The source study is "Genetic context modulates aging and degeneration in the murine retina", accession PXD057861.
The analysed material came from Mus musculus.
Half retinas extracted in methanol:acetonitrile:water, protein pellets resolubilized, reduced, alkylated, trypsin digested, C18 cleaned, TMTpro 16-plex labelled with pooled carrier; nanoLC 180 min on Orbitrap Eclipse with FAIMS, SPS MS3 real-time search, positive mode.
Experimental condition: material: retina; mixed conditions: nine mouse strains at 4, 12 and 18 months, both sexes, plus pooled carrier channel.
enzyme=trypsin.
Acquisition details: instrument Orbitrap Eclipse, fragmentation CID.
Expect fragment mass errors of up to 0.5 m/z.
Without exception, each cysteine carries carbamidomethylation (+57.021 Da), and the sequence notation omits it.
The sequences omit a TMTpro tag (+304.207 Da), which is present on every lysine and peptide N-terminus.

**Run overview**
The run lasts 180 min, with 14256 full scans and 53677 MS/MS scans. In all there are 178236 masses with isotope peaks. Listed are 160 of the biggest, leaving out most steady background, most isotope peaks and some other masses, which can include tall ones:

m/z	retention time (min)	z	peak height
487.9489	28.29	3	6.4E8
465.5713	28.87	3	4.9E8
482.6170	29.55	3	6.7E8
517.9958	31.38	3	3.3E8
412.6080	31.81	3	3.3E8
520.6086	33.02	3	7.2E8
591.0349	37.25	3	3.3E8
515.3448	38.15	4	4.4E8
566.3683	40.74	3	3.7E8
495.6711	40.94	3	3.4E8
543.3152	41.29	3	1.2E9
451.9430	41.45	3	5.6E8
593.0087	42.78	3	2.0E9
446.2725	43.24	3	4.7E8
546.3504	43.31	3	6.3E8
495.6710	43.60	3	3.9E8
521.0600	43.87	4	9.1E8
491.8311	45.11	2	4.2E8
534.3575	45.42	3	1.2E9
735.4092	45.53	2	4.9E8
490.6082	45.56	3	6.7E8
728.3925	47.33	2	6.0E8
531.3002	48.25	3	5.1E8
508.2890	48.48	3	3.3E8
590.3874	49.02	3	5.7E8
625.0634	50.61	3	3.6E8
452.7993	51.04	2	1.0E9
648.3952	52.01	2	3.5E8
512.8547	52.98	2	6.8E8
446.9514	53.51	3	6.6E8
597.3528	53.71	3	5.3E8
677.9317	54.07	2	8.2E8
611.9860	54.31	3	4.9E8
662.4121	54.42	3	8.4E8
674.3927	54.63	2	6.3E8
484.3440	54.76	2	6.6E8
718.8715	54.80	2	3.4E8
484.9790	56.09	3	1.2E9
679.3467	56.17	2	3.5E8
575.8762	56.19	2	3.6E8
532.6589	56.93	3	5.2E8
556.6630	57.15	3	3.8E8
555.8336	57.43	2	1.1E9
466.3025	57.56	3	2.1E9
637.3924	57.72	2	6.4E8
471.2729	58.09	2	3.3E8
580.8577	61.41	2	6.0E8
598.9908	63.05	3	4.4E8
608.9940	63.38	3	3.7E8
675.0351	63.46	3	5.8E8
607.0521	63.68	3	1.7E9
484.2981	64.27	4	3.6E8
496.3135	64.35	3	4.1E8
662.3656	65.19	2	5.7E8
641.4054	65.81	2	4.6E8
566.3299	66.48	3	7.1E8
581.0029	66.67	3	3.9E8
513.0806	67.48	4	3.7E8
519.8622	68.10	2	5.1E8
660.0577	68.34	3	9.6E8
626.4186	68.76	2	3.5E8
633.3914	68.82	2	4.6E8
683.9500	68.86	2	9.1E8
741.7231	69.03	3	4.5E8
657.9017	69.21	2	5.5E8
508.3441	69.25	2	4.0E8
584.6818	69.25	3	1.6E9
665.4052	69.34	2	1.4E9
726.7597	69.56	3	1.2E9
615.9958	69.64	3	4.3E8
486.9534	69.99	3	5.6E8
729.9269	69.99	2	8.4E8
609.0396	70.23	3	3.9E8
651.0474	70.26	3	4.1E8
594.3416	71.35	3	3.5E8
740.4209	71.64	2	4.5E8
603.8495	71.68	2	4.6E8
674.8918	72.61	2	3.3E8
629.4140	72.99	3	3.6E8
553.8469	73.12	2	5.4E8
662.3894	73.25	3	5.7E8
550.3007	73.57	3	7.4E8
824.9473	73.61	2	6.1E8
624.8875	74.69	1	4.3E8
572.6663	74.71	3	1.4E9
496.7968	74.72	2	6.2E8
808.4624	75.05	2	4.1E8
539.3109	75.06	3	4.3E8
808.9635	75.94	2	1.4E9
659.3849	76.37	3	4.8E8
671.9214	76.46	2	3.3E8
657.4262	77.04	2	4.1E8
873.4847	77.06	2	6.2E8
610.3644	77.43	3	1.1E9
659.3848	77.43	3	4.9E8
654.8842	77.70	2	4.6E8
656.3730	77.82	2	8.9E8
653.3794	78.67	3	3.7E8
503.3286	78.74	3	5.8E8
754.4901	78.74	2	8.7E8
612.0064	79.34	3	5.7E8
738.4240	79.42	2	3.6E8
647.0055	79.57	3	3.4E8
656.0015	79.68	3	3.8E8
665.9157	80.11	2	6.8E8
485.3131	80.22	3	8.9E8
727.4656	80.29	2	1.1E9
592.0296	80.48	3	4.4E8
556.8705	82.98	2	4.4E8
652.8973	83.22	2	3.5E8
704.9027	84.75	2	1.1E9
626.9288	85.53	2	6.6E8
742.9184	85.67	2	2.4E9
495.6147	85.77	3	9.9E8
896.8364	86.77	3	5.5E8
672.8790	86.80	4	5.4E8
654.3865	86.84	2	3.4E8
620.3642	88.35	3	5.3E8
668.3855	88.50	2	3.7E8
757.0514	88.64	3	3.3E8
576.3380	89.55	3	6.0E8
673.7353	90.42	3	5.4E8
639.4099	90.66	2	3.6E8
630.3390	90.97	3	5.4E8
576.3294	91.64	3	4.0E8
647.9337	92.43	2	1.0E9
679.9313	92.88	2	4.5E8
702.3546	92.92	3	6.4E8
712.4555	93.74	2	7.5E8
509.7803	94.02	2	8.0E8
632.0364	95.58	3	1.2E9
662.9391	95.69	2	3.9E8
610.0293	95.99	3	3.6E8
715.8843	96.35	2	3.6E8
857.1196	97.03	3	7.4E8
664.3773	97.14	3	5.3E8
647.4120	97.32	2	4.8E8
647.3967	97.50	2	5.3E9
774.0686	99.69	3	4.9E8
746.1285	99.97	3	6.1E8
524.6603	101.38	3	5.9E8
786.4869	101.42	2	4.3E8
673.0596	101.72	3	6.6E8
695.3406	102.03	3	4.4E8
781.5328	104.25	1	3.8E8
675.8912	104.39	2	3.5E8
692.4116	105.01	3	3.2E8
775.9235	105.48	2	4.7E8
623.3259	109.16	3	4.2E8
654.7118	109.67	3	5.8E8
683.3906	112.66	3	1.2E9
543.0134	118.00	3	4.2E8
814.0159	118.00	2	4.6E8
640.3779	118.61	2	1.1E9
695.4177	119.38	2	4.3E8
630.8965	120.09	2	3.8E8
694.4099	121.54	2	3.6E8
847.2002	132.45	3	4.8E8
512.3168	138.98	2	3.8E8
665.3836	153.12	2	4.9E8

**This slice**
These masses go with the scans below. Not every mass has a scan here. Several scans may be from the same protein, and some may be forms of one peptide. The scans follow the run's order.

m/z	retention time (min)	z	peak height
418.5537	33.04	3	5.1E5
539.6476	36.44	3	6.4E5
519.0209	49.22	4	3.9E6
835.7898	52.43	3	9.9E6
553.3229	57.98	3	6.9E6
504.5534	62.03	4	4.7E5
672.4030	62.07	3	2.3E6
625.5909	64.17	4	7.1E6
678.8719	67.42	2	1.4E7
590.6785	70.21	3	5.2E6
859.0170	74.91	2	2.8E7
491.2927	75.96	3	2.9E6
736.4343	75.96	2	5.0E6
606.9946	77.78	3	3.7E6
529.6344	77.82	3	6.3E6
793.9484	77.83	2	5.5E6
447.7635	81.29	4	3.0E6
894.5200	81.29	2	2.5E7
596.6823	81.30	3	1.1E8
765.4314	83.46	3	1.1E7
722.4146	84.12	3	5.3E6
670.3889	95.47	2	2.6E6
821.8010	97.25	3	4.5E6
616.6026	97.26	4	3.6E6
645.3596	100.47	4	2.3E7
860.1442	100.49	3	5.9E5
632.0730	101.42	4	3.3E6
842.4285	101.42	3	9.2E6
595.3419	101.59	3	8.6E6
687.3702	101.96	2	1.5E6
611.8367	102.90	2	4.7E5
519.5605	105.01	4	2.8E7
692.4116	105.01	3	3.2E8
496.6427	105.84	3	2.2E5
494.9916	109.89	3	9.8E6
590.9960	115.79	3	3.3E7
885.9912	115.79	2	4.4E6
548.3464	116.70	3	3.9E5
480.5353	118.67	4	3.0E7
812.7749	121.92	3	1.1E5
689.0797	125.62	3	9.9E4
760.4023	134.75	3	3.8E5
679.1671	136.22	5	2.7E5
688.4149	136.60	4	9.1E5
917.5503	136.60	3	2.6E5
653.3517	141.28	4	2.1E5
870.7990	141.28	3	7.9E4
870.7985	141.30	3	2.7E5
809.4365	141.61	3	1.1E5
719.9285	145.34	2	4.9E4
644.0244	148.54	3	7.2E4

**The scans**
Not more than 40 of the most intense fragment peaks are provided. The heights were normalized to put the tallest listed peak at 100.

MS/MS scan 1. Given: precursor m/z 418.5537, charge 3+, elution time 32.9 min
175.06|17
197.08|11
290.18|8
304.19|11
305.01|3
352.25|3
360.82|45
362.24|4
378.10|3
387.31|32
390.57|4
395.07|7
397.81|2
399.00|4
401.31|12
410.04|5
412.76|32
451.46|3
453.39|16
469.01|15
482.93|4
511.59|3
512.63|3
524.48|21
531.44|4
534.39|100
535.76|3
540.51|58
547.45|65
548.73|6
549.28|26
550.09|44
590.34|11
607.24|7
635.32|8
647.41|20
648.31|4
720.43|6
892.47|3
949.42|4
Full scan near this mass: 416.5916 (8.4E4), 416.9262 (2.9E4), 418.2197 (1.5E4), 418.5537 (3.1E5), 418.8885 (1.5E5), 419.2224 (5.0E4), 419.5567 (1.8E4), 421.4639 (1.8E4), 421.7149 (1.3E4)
Putative IDs: {"QADTFPDR": "highly likely, 85%", "something unlisted": "less likely, 15%"}
Assigned peaks: 175.06: y1, 290.18: y2, 360.82: b4++, 387.31: y3, 412.76: precursor-H2O+++, 482.93: b6++, 531.44: b7-H2O++, 534.39: y4, 540.51: b7++, 635.32: y5, 720.43: b4

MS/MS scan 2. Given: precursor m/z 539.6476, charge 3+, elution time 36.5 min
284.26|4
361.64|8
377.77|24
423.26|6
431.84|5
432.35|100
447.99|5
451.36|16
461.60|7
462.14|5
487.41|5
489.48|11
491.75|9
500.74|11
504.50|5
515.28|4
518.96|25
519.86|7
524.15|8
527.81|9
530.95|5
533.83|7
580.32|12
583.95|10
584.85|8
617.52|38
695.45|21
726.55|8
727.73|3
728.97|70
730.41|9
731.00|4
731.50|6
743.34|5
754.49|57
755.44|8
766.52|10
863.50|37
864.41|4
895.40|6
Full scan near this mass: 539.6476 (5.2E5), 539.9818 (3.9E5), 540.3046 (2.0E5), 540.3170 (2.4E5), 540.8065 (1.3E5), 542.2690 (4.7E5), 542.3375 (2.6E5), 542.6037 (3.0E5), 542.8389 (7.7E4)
Putative IDs: {"AIQHPADEK": "almost certain, 99%"}
Assigned peaks: 377.77: b4++, 423.26: y5-H2O++, 432.35: y5++, 451.36: y1, 489.48: b2, 491.75: y6-H2O++, 500.74: y6++, 580.32: y2, 583.95: b8++, 617.52: b3, 695.45: y3, 754.49: b4, 755.44: b4 isotope, 766.52: y4, 863.50: y5, 864.41: y5 isotope

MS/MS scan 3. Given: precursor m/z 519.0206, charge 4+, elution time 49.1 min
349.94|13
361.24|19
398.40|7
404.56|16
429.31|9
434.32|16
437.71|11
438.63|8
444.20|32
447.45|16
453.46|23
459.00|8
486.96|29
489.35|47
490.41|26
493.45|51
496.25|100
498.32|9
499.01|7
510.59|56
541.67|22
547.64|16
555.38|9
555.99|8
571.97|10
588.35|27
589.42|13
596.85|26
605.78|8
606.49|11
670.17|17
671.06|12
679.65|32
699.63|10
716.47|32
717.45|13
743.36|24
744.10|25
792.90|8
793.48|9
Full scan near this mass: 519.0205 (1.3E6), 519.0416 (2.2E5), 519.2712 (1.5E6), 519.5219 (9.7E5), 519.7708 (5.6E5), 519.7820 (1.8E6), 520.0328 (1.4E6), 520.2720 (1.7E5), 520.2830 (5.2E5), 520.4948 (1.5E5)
Putative IDs: {"EWGSHAHTFQVQSVR": "almost certain, 99%"}
Assigned peaks: 361.24: y3, 434.32: b1, 486.96: b6++, 489.35: y4, 496.25: b10+++, 555.38: b7++, 588.35: y5, 589.42: y5 isotope, 596.85: b8-H2O++, 605.78: b8++, 679.65: b9++, 716.47: y6, 717.45: y6 isotope, 743.36: b10++, 792.90: b11++

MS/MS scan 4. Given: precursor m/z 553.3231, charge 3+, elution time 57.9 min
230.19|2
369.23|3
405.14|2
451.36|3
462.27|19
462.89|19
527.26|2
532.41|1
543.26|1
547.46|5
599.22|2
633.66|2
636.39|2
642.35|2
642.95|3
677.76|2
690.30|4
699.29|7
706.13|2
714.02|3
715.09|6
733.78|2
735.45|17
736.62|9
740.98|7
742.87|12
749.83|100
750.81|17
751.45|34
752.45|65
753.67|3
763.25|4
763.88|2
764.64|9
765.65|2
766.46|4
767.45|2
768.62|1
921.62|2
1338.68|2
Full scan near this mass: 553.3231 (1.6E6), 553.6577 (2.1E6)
Putative IDs: {"KADWSSLSR": "almost certain, 99%"}
Assigned peaks: 369.23: b1++, 462.27: y4, 547.46: precursor-H2O+++, 599.22: b5++, 642.35: b6++, 699.29: b7++, 735.45: y6, 736.62: y6 isotope, 742.87: b8++

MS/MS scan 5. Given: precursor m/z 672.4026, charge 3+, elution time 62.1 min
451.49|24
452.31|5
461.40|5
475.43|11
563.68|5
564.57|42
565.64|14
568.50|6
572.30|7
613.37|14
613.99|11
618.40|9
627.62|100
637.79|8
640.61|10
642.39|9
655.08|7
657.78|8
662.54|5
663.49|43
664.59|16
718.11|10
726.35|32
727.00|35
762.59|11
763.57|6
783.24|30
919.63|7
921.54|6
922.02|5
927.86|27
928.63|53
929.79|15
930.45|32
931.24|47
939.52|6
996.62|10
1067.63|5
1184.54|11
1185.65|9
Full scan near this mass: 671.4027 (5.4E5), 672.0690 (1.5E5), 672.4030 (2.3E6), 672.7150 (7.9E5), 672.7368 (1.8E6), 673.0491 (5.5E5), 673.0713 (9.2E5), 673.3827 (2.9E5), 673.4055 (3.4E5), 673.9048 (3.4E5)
Putative IDs: {"RTNSTFNQVVLK": "almost certain, 99%"}
Assigned peaks: 451.49: y1, 452.31: y1 isotope, 461.40: b1, 563.68: b7++, 564.57: y2, 565.64: y2 isotope, 627.62: b8++, 663.49: y3, 664.59: y3 isotope, 726.35: b10++, 762.59: y4, 783.24: b11++

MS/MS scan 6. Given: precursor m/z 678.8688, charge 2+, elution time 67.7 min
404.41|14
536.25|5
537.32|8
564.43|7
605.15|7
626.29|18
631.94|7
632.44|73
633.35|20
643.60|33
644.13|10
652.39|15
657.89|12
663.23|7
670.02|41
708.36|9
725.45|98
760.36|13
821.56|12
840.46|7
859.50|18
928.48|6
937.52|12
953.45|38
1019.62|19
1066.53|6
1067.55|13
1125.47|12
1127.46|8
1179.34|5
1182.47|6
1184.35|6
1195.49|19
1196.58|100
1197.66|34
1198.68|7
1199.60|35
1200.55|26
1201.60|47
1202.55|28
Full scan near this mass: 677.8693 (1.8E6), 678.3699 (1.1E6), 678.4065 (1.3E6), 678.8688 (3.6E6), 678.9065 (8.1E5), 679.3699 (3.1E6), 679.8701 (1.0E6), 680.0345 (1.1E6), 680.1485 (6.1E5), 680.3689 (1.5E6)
Putative IDs: {"VLDQVCYR": "almost certain, 99%"}
Assigned peaks: 404.41: b1, 632.44: b3, 633.35: b3 isotope, 670.02: precursor-H2O++, 708.36: y5-NH3, 725.45: y5, 760.36: b4, 840.46: y6, 859.50: b5, 953.45: y7, 1019.62: b6, 1182.47: b7

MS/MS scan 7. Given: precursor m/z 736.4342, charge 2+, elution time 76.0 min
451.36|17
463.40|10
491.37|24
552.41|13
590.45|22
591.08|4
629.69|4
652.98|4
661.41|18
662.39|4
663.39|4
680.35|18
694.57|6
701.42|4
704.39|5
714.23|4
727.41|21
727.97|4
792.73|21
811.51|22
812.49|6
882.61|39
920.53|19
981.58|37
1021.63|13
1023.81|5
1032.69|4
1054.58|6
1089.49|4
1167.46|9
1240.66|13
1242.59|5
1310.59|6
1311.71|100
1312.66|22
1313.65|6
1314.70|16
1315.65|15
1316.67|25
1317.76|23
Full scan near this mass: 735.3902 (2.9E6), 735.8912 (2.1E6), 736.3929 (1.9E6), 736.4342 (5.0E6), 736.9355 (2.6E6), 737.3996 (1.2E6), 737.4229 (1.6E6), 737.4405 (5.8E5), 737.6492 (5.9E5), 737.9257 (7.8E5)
Putative IDs: {"WVAMQTK": "almost certain, 99%"}
Assigned peaks: 451.36: y1, 463.40: a1, 491.37: b1, 552.41: y2, 590.45: b2, 661.41: b3, 663.39: y3-NH3, 680.35: y3, 727.41: precursor-H2O++, 811.51: y4, 812.49: y4 isotope, 882.61: y5, 920.53: b5, 981.58: y6, 1021.63: b6

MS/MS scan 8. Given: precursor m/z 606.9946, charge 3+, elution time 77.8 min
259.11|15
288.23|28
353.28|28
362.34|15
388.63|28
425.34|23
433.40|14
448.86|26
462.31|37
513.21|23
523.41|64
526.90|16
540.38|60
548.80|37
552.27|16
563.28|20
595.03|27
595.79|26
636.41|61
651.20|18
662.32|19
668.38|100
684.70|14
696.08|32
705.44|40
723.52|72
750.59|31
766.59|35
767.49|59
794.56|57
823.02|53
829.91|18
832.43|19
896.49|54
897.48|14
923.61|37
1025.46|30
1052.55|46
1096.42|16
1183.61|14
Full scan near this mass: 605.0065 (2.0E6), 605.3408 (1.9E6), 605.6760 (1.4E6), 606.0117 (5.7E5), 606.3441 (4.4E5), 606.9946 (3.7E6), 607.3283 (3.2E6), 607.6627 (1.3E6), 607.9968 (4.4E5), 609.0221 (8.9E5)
Putative IDs: {"AFLSAEEVQDHLR": "almost certain, 99%"}
Assigned peaks: 288.23: y2, 362.34: b4++, 425.34: y3, 448.86: y7++, 462.31: b6++, 513.21: y8++, 523.41: b2, 526.90: b7++, 540.38: y4, 548.80: y9++, 636.41: b3, 668.38: y5, 705.44: b4-H2O, 723.52: b4, 766.59: b11++, 767.49: y6, 794.56: b5, 823.02: b12++, 896.49: y7, 897.48: y7 isotope, 923.61: b6, 1025.46: y8, 1052.55: b7, 1183.61: y10

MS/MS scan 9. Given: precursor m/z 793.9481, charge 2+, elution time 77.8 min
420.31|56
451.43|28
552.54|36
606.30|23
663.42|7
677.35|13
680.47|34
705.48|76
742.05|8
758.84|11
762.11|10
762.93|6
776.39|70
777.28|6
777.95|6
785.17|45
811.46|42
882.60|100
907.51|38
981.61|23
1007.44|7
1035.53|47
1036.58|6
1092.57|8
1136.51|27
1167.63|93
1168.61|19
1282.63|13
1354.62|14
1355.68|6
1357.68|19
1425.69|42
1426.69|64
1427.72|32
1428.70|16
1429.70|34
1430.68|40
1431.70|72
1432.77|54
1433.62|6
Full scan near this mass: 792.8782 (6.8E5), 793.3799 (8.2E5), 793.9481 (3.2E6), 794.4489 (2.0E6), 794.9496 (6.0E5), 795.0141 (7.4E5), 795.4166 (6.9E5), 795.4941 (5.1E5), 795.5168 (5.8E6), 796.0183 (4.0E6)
Against scan 7, this peptide measures about 115.03 Da heavier. Shared peaks include that scan's y1, y2, y3, y4, y5 and y6. Moved by the same mass: that scan's b1 to 606.30 (b2 here), b2 to 705.48 (b3 here), b3 to 776.39 (b4 here), b5 to 1035.53 (b6 here), b6 to 1136.51 (b7 here).
Putative IDs: {"DWVAMQTK": "almost certain, 99%"}
Assigned peaks: 420.31: b1, 451.43: y1, 552.54: y2, 606.30: b2, 663.42: y3-NH3, 677.35: a3, 680.47: y3, 705.48: b3, 776.39: b4, 777.28: b4 isotope, 785.17: precursor-H2O++, 811.46: y4, 882.60: y5, 907.51: b5, 981.61: y6, 1007.44: a6, 1035.53: b6, 1036.58: b6 isotope, 1136.51: b7, 1167.63: y7, 1168.61: y7 isotope

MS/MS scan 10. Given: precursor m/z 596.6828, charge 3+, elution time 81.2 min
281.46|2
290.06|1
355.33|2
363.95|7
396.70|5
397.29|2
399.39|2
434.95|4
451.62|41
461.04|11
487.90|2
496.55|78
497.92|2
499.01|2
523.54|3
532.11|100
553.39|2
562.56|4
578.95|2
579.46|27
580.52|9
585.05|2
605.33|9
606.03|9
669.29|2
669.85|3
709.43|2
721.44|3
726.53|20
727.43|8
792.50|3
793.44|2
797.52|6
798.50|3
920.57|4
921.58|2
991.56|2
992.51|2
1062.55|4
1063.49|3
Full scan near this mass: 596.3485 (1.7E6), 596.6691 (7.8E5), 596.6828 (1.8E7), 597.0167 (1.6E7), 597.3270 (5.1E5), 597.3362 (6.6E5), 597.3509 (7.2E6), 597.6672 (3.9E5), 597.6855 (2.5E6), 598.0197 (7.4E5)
Putative IDs: {"FTPAAQAAFQK": "almost certain, 99%"}
Assigned peaks: 363.95: y3++, 396.70: b5++, 399.39: y4++, 434.95: y5++, 451.62: b6-H2O++, 461.04: b6++, 496.55: b7++, 499.01: y6++, 532.11: b8++, 553.39: b2, 579.46: y2, 580.52: y2 isotope, 605.33: b9++, 709.43: y3-NH3, 721.44: b4, 726.53: y3, 727.43: y3 isotope, 792.50: b5, 793.44: b5 isotope, 797.52: y4, 798.50: y4 isotope, 920.57: b6, 921.58: b6 isotope, 991.56: b7, 1062.55: b8, 1063.49: b8 isotope

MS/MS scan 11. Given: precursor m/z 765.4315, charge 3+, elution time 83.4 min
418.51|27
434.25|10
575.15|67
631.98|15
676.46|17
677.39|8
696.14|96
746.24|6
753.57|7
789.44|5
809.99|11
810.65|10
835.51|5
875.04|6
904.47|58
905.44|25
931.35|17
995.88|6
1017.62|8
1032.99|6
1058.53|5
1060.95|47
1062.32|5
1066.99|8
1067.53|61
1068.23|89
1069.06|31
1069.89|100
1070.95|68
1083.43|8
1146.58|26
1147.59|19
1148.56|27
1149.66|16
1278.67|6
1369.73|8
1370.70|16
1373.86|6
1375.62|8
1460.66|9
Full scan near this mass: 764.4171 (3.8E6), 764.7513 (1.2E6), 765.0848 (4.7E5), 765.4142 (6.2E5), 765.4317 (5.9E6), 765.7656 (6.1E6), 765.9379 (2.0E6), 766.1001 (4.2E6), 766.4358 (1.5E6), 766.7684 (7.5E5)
Putative IDs: {"EIEIDIEPTDKVER": "almost certain, 99%"}
Assigned peaks: 418.51: y4++, 434.25: b1, 575.15: y7++, 676.46: b3, 677.39: b3 isotope, 696.14: y9++, 753.57: y10++, 789.44: b4, 809.99: y11++, 835.51: y4, 904.47: b5, 905.44: b5 isotope, 931.35: y13++, 1017.62: b6, 1060.95: b13++, 1146.58: b7, 1147.59: b7 isotope, 1148.56: y7, 1149.66: y7 isotope

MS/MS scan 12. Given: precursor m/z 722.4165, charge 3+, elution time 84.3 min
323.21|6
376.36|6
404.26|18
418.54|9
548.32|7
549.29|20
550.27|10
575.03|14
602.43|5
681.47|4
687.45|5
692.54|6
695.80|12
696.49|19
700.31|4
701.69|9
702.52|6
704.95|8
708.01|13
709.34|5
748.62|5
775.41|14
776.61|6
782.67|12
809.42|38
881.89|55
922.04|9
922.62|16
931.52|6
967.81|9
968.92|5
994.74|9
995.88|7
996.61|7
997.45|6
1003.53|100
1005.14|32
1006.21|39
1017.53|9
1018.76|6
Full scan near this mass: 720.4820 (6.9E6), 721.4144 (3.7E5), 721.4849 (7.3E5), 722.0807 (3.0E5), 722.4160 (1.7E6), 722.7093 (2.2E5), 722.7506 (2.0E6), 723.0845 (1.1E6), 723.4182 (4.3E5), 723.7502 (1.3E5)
Against scan 11, the neutral mass is about 129.04 Da lighter. Shared peaks include scan 11's y7++ and y9++. Moved by the same mass: scan 11's b5 to 775.41 (b4 here), b7 to 1017.53 (b6 here).
Putative IDs: {"IEIDIEPTDKVER": "highly likely, 95%"}
Assigned peaks: 418.54: y4++ or b1, 575.03: y7++, 695.80: y9++, 775.41: b4, 776.61: b4 isotope, 881.89: b10++, 922.62: b11-H2O++, 931.52: b11++, 1017.53: b6

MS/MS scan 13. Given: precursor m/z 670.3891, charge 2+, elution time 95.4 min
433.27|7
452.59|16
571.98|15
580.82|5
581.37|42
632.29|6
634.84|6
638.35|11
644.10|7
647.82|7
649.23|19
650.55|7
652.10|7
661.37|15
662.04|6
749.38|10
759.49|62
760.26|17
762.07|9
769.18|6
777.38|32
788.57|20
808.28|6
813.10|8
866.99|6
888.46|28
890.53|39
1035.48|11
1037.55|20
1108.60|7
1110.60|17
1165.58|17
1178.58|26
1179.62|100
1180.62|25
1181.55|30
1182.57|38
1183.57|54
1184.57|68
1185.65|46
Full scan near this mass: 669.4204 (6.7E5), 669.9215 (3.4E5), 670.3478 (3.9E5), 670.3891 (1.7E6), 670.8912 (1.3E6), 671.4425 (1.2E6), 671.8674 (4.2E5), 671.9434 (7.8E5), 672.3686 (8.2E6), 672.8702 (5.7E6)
Putative IDs: {"FEPVLFQR": "almost certain, 99%"}
Assigned peaks: 433.27: y3-NH3, 581.37: b2, 650.55: a3, 661.37: precursor-H2O++, 749.38: a4, 759.49: y6, 777.38: b4, 888.46: y7, 890.53: b5, 1037.55: b6, 1165.58: b7

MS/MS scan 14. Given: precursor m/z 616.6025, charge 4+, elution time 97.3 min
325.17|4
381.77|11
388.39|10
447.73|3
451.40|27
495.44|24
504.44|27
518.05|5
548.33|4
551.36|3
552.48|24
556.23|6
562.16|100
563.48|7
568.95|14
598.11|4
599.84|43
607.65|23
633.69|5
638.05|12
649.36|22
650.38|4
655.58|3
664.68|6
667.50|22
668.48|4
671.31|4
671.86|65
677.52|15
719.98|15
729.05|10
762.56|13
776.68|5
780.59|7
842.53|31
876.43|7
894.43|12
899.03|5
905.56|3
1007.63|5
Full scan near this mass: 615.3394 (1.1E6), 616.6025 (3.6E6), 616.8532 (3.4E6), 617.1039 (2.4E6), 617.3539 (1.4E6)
Putative IDs: {"IMEDTIEDKLDTK": "almost certain, 99%"}
Assigned peaks: 451.40: y1, 495.44: b6-H2O++, 504.44: b6++, 552.48: y2, 568.95: b7++, 655.58: y6-H2O++, 664.68: y6++, 667.50: y3, 668.48: y3 isotope, 719.98: y7-H2O++, 729.05: y7++, 762.56: y4-H2O, 776.68: y8-H2O++, 780.59: y4, 842.53: b9++, 894.43: b5, 899.03: b10++, 1007.63: b6

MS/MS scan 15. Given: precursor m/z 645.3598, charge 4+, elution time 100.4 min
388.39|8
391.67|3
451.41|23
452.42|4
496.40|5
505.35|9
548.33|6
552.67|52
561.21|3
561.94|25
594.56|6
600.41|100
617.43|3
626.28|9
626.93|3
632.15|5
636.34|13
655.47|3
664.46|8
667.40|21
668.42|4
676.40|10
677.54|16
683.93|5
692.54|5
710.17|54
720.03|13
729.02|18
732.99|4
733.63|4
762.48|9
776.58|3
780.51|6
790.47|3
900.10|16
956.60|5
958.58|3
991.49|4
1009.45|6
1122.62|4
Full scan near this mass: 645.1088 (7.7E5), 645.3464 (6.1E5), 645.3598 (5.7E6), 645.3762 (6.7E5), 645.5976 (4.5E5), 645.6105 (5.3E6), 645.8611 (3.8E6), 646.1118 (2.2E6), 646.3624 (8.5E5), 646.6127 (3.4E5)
Relative to scan 14, this peptide measures about 115.03 Da heavier. Recurring here: that scan's y1, y3, y4 and y7++. Shifted by that mass, divided by the ion's charge: scan 14's b5 to 1009.45 (b6 here), b6 to 1122.62 (b7 here), b6++ to 561.94 (b7++ here), b7++ to 626.28 (b8++ here), b9++ to 900.10 (b10++ here).
Putative IDs: {"DIMEDTIEDKLDTK": "almost certain, 99%"}
Assigned peaks: 451.41: y1, 452.42: y1 isotope, 505.35: a2, 552.67: y2 or b7-H2O++, 561.94: b7++, 617.43: b8-H2O++, 626.28: b8++, 636.34: a3, 664.46: b3, 667.40: y3, 668.42: y3 isotope, 683.93: b9++, 720.03: y7-H2O++, 729.02: y7++, 762.48: y4-H2O, 780.51: y4, 900.10: b10++, 956.60: b11++, 991.49: b6-H2O, 1009.45: b6, 1122.62: b7

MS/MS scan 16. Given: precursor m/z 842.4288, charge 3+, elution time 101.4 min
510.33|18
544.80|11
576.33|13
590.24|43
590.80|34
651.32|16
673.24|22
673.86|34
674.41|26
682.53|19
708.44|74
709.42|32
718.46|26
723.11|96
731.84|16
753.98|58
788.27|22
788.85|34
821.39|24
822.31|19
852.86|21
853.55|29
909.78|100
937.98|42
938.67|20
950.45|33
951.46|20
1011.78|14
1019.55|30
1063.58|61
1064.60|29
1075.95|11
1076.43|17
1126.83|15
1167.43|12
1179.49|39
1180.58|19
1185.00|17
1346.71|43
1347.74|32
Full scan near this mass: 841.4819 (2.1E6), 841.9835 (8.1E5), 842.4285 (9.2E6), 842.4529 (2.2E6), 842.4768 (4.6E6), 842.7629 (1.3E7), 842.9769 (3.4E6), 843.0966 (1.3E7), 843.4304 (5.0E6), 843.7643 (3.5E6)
Putative IDs: {"HEFTAECPSVLELGFETVR": "almost certain, 99%"}
Assigned peaks: 510.33: b6++, 590.24: b7++, 651.32: y5, 673.86: y12++, 682.53: b9++, 708.44: y6, 709.42: y6 isotope, 718.46: b3, 731.84: b10++, 753.98: y13++, 788.85: b11++, 821.39: y7, 852.86: b12++, 909.78: b13++, 937.98: b14++, 950.45: y8, 951.46: y8 isotope, 1011.78: b15++, 1019.55: b6, 1063.58: y9, 1064.60: y9 isotope, 1076.43: b16++, 1126.83: b17++, 1179.49: b7, 1180.58: b7 isotope, 1346.71: y12, 1347.74: y12 isotope

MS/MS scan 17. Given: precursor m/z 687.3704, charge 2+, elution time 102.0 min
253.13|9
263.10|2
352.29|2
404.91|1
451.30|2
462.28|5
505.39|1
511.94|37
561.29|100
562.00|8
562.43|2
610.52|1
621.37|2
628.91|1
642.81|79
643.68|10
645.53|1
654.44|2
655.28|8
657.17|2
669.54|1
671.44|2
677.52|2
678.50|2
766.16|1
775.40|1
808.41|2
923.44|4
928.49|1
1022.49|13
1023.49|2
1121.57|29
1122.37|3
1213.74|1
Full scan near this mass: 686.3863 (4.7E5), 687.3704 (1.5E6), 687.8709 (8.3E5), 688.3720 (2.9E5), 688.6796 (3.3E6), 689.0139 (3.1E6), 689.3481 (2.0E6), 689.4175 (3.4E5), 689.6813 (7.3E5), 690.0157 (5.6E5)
Putative IDs: {"TVTAMDVVYA": "highly likely, 90%"}
Assigned peaks: 253.13: y2, 352.29: y3, 808.41: b5, 923.44: b6, 1022.49: b7, 1023.49: b7 isotope, 1121.57: b8

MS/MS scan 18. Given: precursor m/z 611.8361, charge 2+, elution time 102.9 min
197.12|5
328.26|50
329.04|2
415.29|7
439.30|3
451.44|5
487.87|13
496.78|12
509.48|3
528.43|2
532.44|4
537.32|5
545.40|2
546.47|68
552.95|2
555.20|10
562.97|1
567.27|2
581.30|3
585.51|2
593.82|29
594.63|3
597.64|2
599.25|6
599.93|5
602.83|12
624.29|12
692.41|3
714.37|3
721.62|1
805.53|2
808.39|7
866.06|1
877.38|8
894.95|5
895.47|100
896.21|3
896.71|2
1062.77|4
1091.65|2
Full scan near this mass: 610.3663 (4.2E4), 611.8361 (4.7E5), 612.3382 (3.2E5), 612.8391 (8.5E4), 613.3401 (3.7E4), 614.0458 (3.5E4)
Putative IDs: {"GFDPSSPVL": "almost certain, 99%"}
Assigned peaks: 328.26: y3, 415.29: y4, 581.30: y6-H2O, 599.25: y6, 602.83: precursor-H2O++, 624.29: b3, 714.37: y7, 808.39: b5, 877.38: b6-H2O, 895.47: b6, 1091.65: b8

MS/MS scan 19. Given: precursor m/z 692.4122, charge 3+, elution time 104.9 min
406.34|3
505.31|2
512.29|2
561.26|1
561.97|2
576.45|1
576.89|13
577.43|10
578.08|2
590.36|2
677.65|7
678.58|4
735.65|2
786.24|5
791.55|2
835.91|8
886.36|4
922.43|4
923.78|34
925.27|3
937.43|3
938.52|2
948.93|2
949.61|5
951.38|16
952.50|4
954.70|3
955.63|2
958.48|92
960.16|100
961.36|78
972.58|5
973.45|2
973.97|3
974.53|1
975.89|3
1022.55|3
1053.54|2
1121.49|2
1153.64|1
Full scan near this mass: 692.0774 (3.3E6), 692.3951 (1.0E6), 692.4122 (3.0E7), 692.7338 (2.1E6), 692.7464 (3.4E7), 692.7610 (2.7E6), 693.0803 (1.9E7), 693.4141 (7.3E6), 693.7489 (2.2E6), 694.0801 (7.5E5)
Compared with scan 17, the neutral mass is about 701.49 Da heavier. Shared peaks include that scan's b6 and b7. Shifted by that mass: scan 17's y2 to 954.70 (y5 here).
Putative IDs: {"TVTAMDVVYALKR": "almost certain, 99%"}
Assigned peaks: 406.34: b1, 505.31: b2, 576.89: y7++, 677.65: b4, 786.24: y11++, 791.55: y4, 923.78: b6, 951.38: b12++, 954.70: y5, 955.63: y5 isotope, 1022.55: b7

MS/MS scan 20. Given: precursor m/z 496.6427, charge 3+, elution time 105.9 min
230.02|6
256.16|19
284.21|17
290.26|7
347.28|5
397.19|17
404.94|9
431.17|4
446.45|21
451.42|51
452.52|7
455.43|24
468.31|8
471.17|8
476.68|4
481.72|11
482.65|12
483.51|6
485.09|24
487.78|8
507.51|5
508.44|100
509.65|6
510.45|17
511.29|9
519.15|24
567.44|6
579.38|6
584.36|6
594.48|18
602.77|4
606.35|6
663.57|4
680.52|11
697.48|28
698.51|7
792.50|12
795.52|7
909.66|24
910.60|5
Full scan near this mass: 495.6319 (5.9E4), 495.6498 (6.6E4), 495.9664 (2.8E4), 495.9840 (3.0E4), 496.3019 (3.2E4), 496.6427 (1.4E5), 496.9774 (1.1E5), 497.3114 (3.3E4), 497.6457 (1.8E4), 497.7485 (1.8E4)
Putative IDs: {"VYLQTQK": "highly likely, 90%"}
Assigned peaks: 290.26: y2++, 404.94: y4++ or b4++, 446.45: b5-H2O++, 451.42: y1, 452.52: y1 isotope, 455.43: b5++, 510.45: b6-H2O++, 567.44: b2, 579.38: y2, 680.52: y3 or b3, 909.66: b5, 910.60: b5 isotope

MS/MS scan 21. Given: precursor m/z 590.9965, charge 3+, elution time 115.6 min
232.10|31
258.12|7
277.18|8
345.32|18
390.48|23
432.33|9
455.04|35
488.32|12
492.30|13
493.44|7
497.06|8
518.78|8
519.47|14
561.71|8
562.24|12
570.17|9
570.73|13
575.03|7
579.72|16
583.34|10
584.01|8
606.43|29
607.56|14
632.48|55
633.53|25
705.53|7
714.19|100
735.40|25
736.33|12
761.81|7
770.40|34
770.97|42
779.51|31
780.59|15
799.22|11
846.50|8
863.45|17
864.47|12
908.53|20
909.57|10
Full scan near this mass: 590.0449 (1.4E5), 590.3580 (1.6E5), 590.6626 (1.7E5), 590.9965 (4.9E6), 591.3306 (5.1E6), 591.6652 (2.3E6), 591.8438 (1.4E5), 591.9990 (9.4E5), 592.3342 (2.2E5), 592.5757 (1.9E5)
Putative IDs: {"LTIFEQENFLGR": "almost certain, 99%"}
Assigned peaks: 232.10: y2, 345.32: y3, 432.33: y7++, 455.04: b5++, 492.30: y4, 497.06: y8++, 518.78: b6++, 570.73: y9++, 583.34: b7++, 606.43: y5, 607.56: y5 isotope, 632.48: b3, 633.53: b3 isotope, 714.19: b9++, 735.40: y6, 736.33: y6 isotope, 770.40: b10++, 779.51: b4, 780.59: b4 isotope, 799.22: b11++, 846.50: y7-NH3, 863.45: y7, 908.53: b5, 909.57: b5 isotope

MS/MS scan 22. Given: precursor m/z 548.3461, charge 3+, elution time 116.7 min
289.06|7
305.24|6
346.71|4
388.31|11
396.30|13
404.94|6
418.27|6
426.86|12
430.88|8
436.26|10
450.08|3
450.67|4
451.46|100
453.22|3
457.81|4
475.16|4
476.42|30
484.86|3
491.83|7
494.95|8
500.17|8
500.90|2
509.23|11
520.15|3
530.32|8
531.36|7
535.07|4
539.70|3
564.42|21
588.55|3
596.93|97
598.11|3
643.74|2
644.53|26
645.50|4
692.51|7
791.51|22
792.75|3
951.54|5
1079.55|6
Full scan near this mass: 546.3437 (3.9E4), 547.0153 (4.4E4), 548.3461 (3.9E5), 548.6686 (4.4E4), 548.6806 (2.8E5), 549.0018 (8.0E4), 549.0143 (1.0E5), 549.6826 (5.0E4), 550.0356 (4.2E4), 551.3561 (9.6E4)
Putative IDs: {"ILIFCQLK": "almost certain, 99%"}
Assigned peaks: 346.71: y3++, 396.30: b4++, 418.27: b1, 426.86: y4++, 451.46: y1, 476.42: b5++, 500.17: y5++, 564.42: y2, 596.93: b7++, 644.53: b3, 645.50: b3 isotope, 692.51: y3, 791.51: b4, 951.54: b5, 1079.55: b6

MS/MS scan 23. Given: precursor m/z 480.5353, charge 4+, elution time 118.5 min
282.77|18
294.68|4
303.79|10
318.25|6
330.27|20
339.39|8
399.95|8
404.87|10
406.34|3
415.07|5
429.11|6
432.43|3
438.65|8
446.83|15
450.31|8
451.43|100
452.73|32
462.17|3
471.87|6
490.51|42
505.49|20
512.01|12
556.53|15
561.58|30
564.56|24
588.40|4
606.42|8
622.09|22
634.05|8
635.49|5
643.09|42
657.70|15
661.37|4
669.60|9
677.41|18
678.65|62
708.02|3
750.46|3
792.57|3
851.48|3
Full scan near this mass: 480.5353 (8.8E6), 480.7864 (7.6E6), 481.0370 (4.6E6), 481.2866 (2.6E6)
Against scan 19, the neutral mass is about 156.10 Da lighter. Recurring here: that scan's b1, b2 and b4. Moved by the same mass, divided by the ion's charge: that scan's y4 to 635.49 (y3 here), y11++ to 708.02 (y10++ here).
Putative IDs: {"TVTAMDVVYALK": "almost certain, 99%"}
Assigned peaks: 282.77: y2++, 303.79: b3++, 399.95: y4++, 404.87: b5++, 406.34: b1, 451.43: y1, 505.49: b2, 512.01: b7++, 556.53: y7++, 561.58: b8++, 564.56: y2, 588.40: b3-H2O, 606.42: b3, 622.09: y8++, 634.05: b9-H2O++, 635.49: y3, 643.09: b9++, 657.70: y9++, 669.60: b10-H2O++, 677.41: b4, 678.65: b10++, 708.02: y10++

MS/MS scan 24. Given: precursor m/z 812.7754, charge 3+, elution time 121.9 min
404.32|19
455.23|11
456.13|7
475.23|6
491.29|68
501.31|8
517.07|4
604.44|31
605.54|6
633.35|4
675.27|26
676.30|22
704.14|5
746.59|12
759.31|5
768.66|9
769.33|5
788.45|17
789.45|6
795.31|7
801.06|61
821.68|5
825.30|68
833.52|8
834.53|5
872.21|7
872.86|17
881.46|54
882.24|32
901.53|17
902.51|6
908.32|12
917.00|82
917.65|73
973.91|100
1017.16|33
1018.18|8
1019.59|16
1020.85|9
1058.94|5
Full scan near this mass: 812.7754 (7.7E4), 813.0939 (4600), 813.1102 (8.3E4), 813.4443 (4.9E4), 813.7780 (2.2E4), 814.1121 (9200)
Putative IDs: {"GLGTLSWTDDGQLLALSTQR": "almost certain, 99%"}
Assigned peaks: 404.32: y3, 475.23: b2, 491.29: y4, 604.44: y5, 605.54: y5 isotope, 633.35: b4, 675.27: y6, 746.59: b5, 759.31: b12-H2O++, 768.66: b12++, 788.45: y7, 789.45: y7 isotope, 825.30: b13++, 833.52: b6, 834.53: b6 isotope, 881.46: b14++, 901.53: y8, 917.00: b15++, 973.91: b16++, 1017.16: b17++, 1019.59: b7

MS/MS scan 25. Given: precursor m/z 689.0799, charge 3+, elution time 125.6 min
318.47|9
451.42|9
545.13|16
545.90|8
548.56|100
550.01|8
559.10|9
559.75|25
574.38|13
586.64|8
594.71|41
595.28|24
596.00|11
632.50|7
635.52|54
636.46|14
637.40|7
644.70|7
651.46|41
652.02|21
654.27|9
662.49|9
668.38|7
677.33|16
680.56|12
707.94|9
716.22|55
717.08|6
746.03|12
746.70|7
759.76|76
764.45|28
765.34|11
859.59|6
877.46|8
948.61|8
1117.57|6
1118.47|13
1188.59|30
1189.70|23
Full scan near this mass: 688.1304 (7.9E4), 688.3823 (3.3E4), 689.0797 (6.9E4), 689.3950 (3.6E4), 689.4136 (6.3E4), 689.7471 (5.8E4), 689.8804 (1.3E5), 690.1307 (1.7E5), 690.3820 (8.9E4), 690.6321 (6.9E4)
Putative IDs: {"ILTFD[Dehydrated]QLALESPK": "more likely than not, 75%", "ILT[Dehydrated]FDQLALESPK": "less likely, 10%", "something unlisted": "less likely, 15%"}
Assigned peaks (top candidate): 318.47: y3++, 451.42: y1, 548.56: y2, 559.75: b7++, 594.71: b8++, 632.50: b3, 635.52: y3, 636.46: y3 isotope, 651.46: b9++, 716.22: b10++, 759.76: b11++, 764.45: y4, 765.34: y4 isotope, 859.59: y5-H2O, 877.46: y5, 948.61: y6, 1117.57: b7, 1188.59: b8

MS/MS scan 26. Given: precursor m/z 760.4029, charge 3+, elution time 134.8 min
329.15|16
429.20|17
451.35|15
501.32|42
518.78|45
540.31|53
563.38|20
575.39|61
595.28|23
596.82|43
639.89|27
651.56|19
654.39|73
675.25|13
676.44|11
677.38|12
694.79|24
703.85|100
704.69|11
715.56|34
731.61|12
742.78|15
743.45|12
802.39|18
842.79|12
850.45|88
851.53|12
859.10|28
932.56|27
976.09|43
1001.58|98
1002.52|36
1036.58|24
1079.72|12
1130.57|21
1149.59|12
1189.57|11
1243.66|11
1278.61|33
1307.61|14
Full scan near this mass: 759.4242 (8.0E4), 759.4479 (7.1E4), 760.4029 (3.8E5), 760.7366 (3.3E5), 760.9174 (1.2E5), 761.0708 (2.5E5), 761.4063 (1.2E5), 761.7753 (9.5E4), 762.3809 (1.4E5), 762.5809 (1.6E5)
Putative IDs: {"SDETIWLEPEVLFSGPR": "highly likely, 90%"}
Assigned peaks: 329.15: y3, 501.32: y9++, 518.78: b6++, 563.38: y5, 575.39: b7++, 639.89: b8++, 715.56: y12++, 802.39: b11++, 850.45: b5, 851.53: b5 isotope, 859.10: b12++, 932.56: b13++, 976.09: b14++, 1001.58: y9, 1002.52: y9 isotope, 1036.58: b6, 1130.57: y10, 1149.59: b7, 1243.66: y11, 1278.61: b8

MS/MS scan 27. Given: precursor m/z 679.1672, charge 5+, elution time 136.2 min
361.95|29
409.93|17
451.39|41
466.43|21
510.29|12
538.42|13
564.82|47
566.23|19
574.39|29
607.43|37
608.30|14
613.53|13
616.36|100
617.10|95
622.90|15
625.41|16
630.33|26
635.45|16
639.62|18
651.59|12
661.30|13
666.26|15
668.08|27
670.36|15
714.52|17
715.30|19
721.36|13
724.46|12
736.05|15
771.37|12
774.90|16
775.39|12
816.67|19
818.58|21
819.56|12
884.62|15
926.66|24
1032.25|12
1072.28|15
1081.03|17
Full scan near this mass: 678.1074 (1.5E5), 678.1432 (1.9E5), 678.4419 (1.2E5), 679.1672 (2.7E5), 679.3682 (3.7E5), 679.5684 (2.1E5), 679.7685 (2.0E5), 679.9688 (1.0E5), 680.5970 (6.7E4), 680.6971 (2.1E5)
Putative IDs: {"EAEALLQSMGLTTDSPIVPPPMSPSSK": "highly likely, 90%"}
Assigned peaks: 361.95: y4++, 451.39: y1, 538.42: y2, 607.43: y3-H2O, 608.30: y3-H2O isotope, 616.36: b3-H2O or y9++, 625.41: y3, 816.67: b13-H2O++, 818.58: b5, 819.56: b5 isotope, 926.66: b15++, 1072.28: b18-H2O++, 1081.03: b18++

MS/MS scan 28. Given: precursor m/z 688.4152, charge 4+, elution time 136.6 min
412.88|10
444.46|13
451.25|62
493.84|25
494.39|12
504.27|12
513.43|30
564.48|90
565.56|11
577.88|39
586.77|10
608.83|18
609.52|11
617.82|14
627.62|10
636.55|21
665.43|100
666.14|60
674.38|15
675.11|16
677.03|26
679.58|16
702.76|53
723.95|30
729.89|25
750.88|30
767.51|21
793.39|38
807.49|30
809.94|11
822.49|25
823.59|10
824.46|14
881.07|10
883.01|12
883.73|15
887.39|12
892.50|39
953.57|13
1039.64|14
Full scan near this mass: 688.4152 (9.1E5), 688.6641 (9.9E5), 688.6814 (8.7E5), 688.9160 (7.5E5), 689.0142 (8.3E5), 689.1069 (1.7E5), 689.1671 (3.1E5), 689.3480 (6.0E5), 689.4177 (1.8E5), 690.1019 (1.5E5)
Putative IDs: {"LNGQGLVFTLPLTDQVSVIK": "highly likely, 90%"}
Assigned peaks: 451.25: y1, 564.48: y2, 565.56: y2 isotope, 665.43: b10-H2O++, 674.38: b10++, 702.76: y10++, 809.94: y12++, 883.01: y13++, 887.39: b6 or b14++

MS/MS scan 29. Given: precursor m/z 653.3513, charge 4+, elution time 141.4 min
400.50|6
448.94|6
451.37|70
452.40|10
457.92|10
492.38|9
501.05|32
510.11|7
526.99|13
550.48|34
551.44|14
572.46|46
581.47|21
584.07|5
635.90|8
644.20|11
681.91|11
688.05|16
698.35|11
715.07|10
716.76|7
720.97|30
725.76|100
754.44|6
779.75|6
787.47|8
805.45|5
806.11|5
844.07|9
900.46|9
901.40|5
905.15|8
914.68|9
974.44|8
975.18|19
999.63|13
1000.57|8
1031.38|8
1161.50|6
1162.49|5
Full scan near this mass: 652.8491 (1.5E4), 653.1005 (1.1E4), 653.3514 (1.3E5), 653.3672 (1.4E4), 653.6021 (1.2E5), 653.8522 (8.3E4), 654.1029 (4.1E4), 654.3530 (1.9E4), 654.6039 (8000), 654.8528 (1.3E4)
Putative IDs: {"VFFTDSCPDALFNELVK": "almost certain, 99%"}
Assigned peaks: 451.37: y1, 452.40: y1 isotope, 457.92: b5++, 550.48: y2, 581.47: b7++, 584.07: y7++, 698.35: b3, 725.76: y10++, 779.75: b11++, 805.45: y11++, 844.07: b12-H2O++, 914.68: b5, 974.44: b14++, 1161.50: b7, 1162.49: b7 isotope

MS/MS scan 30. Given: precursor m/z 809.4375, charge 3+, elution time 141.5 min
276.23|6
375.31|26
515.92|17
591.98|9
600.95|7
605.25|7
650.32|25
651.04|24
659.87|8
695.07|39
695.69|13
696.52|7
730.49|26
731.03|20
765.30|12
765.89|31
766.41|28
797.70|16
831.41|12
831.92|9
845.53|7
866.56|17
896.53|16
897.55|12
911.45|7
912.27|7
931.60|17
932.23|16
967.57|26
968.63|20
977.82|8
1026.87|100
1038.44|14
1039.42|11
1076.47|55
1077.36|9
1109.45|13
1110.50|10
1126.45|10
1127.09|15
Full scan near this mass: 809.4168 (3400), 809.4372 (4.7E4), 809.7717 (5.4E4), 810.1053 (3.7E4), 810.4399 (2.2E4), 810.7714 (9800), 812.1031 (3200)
Putative IDs: {"ALGSVLNASTVAAAMCMVVTR": "almost certain, 99%"}
Assigned peaks: 276.23: y2, 375.31: y3, 600.95: b10-H2O++, 650.32: b11-H2O++, 659.87: b11++, 695.07: b12++, 730.49: b13++, 765.30: y6, 765.89: b14++, 831.41: b15++, 845.53: b6, 896.53: y7, 911.45: b16++, 931.60: a7, 967.57: y8, 968.63: y8 isotope, 1026.87: b18++, 1038.44: y9, 1039.42: y9 isotope, 1076.47: b19++, 1109.45: y10, 1110.50: y10 isotope, 1126.45: b20++

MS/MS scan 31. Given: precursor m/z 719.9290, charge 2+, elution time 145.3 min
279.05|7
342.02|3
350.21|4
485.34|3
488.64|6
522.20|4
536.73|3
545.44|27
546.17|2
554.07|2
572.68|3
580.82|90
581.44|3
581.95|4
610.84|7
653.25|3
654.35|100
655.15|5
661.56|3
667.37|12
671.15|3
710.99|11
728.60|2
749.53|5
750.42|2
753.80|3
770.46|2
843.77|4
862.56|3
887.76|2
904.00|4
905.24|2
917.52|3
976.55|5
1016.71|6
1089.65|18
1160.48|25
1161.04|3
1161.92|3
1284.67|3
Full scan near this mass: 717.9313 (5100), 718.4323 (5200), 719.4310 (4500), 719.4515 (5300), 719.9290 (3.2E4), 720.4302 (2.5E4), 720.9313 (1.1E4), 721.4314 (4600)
Putative IDs: {"TLTEINIAFL": "almost certain, 99%"}
Assigned peaks: 279.05: y2, 350.21: y3, 710.99: precursor-H2O++, 749.53: b4, 750.42: b4 isotope, 862.56: b5, 976.55: b6, 1016.71: y9-NH3, 1089.65: b7, 1160.48: b8

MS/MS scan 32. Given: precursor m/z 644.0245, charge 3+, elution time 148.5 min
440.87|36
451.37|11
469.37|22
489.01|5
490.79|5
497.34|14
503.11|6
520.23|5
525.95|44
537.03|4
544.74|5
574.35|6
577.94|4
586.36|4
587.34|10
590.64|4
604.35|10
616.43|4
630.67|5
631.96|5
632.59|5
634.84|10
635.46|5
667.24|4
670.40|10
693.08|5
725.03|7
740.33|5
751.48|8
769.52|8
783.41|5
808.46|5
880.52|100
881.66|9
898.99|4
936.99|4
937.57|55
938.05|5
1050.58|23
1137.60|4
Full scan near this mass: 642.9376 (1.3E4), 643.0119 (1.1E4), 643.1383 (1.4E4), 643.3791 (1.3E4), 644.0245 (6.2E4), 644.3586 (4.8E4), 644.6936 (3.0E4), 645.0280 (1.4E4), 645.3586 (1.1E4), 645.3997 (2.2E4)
Putative IDs: {"WLFGELPLNYFAR": "almost certain, 99%"}
Assigned peaks: 440.87: y7++, 469.37: b5++, 497.34: y8++, 525.95: b6++, 574.35: b7++, 586.36: b2-H2O, 587.34: b2-NH3, 604.35: b2, 670.40: y5, 751.48: b3, 769.52: b10++, 783.41: y6, 808.46: b4, 880.52: y7, 881.66: y7 isotope, 937.57: b5, 1050.58: b6

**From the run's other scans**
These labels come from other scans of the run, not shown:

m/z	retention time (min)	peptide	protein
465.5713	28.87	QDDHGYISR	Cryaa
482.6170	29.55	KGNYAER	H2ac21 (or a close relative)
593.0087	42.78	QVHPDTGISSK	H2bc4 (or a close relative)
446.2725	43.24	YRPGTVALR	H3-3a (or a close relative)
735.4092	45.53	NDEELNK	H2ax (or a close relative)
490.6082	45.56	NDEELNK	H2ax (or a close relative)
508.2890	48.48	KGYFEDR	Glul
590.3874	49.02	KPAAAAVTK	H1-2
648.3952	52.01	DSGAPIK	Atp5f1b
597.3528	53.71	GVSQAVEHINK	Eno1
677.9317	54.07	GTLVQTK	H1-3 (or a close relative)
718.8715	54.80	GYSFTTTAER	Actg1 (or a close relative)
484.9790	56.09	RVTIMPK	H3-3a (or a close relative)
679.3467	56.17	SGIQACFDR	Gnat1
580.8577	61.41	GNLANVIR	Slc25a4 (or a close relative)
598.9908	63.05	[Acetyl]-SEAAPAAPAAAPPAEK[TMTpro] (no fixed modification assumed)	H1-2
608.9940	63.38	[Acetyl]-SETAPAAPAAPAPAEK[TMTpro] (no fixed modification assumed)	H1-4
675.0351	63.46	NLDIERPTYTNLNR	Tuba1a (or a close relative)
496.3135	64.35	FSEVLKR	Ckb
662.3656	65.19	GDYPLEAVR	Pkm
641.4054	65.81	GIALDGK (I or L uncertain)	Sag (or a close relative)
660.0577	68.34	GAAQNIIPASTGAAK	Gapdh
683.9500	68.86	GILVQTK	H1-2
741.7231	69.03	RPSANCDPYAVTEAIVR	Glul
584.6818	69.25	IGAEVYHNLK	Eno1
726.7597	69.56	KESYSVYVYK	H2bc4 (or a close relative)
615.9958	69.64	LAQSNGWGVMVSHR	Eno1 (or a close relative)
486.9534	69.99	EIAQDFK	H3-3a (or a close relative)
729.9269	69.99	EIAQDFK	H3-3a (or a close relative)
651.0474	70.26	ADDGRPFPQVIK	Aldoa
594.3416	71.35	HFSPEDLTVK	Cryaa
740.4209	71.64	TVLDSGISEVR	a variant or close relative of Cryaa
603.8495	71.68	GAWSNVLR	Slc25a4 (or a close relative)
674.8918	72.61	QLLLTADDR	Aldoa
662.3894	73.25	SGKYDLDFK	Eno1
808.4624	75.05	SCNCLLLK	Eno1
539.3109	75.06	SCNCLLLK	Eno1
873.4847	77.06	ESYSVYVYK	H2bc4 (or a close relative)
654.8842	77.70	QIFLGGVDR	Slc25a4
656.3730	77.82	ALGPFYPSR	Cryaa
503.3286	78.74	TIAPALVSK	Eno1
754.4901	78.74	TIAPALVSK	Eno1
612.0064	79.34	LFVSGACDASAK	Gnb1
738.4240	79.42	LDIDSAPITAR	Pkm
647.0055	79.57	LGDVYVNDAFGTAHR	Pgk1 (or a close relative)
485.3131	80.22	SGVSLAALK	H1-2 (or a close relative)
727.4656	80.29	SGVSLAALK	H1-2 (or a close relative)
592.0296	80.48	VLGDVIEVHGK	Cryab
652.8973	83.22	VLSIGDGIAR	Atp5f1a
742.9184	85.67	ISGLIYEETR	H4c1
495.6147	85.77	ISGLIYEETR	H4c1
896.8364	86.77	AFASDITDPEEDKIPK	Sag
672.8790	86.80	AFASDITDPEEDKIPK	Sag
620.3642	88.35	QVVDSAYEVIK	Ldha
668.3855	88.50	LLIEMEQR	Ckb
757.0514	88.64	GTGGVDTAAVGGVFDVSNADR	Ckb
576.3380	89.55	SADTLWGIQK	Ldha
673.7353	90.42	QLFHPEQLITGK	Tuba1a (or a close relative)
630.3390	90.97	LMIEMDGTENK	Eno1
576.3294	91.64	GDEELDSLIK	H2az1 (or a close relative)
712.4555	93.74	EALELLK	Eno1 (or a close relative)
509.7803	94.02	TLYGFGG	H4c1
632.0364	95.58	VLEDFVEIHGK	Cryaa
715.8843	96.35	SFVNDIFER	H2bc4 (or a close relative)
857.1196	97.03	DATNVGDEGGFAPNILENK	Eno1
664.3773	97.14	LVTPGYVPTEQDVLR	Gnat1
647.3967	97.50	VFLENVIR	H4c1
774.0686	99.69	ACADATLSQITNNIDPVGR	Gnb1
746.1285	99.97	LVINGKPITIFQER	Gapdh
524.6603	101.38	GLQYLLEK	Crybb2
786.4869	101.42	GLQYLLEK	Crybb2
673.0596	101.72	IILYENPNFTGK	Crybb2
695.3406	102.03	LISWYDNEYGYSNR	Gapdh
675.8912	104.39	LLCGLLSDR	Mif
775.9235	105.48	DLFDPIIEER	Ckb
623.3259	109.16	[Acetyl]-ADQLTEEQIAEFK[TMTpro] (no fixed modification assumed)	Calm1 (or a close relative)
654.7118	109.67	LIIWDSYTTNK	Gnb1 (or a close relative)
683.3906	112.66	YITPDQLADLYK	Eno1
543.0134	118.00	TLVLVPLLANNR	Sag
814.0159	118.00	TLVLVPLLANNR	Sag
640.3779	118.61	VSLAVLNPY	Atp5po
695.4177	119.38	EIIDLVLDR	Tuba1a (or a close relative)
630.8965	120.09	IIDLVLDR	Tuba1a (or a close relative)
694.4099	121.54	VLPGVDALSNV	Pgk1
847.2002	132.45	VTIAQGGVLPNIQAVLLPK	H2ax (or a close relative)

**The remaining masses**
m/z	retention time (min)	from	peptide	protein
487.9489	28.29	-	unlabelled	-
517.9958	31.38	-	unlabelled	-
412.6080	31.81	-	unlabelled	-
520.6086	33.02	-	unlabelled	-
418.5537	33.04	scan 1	QADTFPDR	Mccc2
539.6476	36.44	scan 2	AIQHPADEK	Cyrib
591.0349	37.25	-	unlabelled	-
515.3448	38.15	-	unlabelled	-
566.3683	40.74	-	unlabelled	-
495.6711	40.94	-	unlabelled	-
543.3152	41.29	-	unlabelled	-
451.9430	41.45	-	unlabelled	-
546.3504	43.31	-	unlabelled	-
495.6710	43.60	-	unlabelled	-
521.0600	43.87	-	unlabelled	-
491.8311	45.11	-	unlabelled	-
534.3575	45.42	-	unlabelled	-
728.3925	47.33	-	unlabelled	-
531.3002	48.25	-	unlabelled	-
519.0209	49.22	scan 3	EWGSHAHTFQVQSVR	Cryba4
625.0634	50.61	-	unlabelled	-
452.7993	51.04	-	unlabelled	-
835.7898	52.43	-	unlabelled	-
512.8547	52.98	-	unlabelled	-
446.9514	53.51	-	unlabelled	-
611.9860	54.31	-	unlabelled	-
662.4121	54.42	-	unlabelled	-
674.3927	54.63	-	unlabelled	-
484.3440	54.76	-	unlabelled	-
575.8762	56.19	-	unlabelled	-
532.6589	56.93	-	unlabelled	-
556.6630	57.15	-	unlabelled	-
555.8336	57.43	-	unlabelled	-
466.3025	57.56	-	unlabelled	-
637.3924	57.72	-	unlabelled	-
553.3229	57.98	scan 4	KADWSSLSR	Cox4i1
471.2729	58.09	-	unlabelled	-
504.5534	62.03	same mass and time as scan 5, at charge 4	RTNSTFNQVVLK	Rpl18
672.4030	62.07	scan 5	RTNSTFNQVVLK	Rpl18
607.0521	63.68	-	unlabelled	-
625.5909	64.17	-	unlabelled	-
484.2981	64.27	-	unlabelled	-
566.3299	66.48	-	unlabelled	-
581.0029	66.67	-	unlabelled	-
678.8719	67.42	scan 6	VLDQVCYR	Sf3a1
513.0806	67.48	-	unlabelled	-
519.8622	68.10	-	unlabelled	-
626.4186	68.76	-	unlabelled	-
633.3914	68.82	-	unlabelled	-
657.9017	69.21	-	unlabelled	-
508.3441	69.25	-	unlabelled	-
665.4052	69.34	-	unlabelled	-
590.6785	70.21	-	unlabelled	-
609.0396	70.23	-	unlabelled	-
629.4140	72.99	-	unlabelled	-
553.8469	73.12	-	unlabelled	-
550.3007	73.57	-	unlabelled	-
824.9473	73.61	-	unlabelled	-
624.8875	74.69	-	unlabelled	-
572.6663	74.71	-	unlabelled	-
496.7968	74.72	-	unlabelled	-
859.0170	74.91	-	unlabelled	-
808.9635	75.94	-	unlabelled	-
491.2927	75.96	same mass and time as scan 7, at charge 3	WVAMQTK	Cox4i1
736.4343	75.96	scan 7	WVAMQTK	Cox4i1
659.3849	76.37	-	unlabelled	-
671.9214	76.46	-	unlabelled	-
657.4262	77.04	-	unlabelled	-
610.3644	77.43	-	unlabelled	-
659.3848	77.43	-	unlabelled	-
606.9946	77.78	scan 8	AFLSAEEVQDHLR	Crym
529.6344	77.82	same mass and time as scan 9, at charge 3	DWVAMQTK	Cox4i1
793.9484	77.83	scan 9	DWVAMQTK	Cox4i1
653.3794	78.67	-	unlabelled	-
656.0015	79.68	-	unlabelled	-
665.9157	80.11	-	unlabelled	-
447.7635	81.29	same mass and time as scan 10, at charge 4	FTPAAQAAFQK	Hbb-b1 (or a close relative)
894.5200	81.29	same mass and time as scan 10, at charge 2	FTPAAQAAFQK	Hbb-b1 (or a close relative)
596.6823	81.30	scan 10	FTPAAQAAFQK	Hbb-b1 (or a close relative)
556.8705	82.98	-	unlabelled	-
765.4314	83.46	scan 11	EIEIDIEPTDKVER	Nedd8
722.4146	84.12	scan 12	IEIDIEPTDKVER	Nedd8
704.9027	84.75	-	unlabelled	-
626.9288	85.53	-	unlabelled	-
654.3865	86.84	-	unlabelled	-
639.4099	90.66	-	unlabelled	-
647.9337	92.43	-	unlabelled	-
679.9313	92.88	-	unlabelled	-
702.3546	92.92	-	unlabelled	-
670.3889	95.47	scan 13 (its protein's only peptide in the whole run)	FEPVLFQR	Kcnj14 (rests on one peptide)
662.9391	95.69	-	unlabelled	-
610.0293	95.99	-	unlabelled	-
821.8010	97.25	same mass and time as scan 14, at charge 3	IMEDTIEDKLDTK	Stxbp1
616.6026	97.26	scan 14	IMEDTIEDKLDTK	Stxbp1
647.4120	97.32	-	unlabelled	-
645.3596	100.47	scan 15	DIMEDTIEDKLDTK	Stxbp1
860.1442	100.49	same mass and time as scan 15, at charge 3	DIMEDTIEDKLDTK	Stxbp1
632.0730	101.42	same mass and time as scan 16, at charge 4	HEFTAECPSVLELGFETVR	Cryba4
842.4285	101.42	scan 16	HEFTAECPSVLELGFETVR	Cryba4
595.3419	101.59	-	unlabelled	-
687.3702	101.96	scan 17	TVTAMDVVYA	H4c1
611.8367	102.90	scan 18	GFDPSSPVL	Stxbp1
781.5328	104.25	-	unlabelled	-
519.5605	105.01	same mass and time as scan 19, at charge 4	TVTAMDVVYALKR	H4c1
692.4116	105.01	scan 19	TVTAMDVVYALKR	H4c1
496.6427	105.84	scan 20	VYLQTQK	Btaf1
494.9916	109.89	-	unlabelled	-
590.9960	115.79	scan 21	LTIFEQENFLGR	Cryba4
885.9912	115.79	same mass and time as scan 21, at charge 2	LTIFEQENFLGR	Cryba4
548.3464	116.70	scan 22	ILIFCQLK	Btaf1
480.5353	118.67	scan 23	TVTAMDVVYALK	H4c1
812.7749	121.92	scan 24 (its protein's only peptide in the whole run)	GLGTLSWTDDGQLLALSTQR	Wdr19 (rests on one peptide)
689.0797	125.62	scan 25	ILTFD[Dehydrated]QLALESPK (site uncertain)	Rpl18
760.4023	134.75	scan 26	SDETIWLEPEVLFSGPR	Rpe65
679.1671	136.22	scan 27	EAEALLQSMGLTTDSPIVPPPMSPSSK	Dync1i2
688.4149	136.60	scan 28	LNGQGLVFTLPLTDQVSVIK	Sf3a1
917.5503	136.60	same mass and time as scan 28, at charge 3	LNGQGLVFTLPLTDQVSVIK	Sf3a1
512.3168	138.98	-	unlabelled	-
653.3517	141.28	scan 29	VFFTDSCPDALFNELVK	Stxbp1
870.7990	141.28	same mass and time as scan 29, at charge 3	VFFTDSCPDALFNELVK	Stxbp1
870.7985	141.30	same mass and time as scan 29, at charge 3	VFFTDSCPDALFNELVK	Stxbp1
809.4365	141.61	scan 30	ALGSVLNASTVAAAMCMVVTR	RO60
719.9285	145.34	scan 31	TLTEINIAFL	Stxbp1
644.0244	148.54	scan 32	WLFGELPLNYFAR	Tbc1d24
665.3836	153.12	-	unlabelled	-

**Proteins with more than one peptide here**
- Scans 3, 16 and 21: 3 peptides of Beta-crystallin A4 (Cryba4, Q9JJV0). These scans cover residues 27-45, 107-118 and 178-192 of its 196 residues.
- Scans 4, 7 and 9: 3 peptides of Cytochrome c oxidase subunit 4 isoform 1, mitochondrial (Cox4i1, P19783). These scans cover residues 67-75 and 136-143 of its 169 residues.
- Scans 5 and 25: 2 peptides of Large ribosomal subunit protein eL18 (Rpl18, P35980). These scans cover residues 38-49 and 120-132 of its 188 residues.
- Scans 6 and 28: 2 peptides of Splicing factor 3A subunit 1 (Sf3a1, Q8K4Z5). These scans cover residues 239-246 and 720-739 of its 791 residues.
- Scans 11 and 12: 2 peptides of Ubiquitin-like protein NEDD8 (Nedd8, P29595). These scans cover residues 12-25 of its 81 residues.
- Scans 14, 15, 18, 29 and 31: 5 peptides of Syntaxin-binding protein 1 (Stxbp1, O08599). These scans cover residues 104-120, 129-138, 236-244 and 484-497 of its 594 residues.
- Scans 17, 19 and 23: 3 peptides of Histone H4 (H4c1, P62806). These scans cover residues 81-93 of its 103 residues.
- Scans 20 and 22: 2 peptides of B-TFIID TATA-box binding protein associated factor 1 (Btaf1, E9QAE3). These scans cover residues 461-467 and 1646-1653 of its 1848 residues.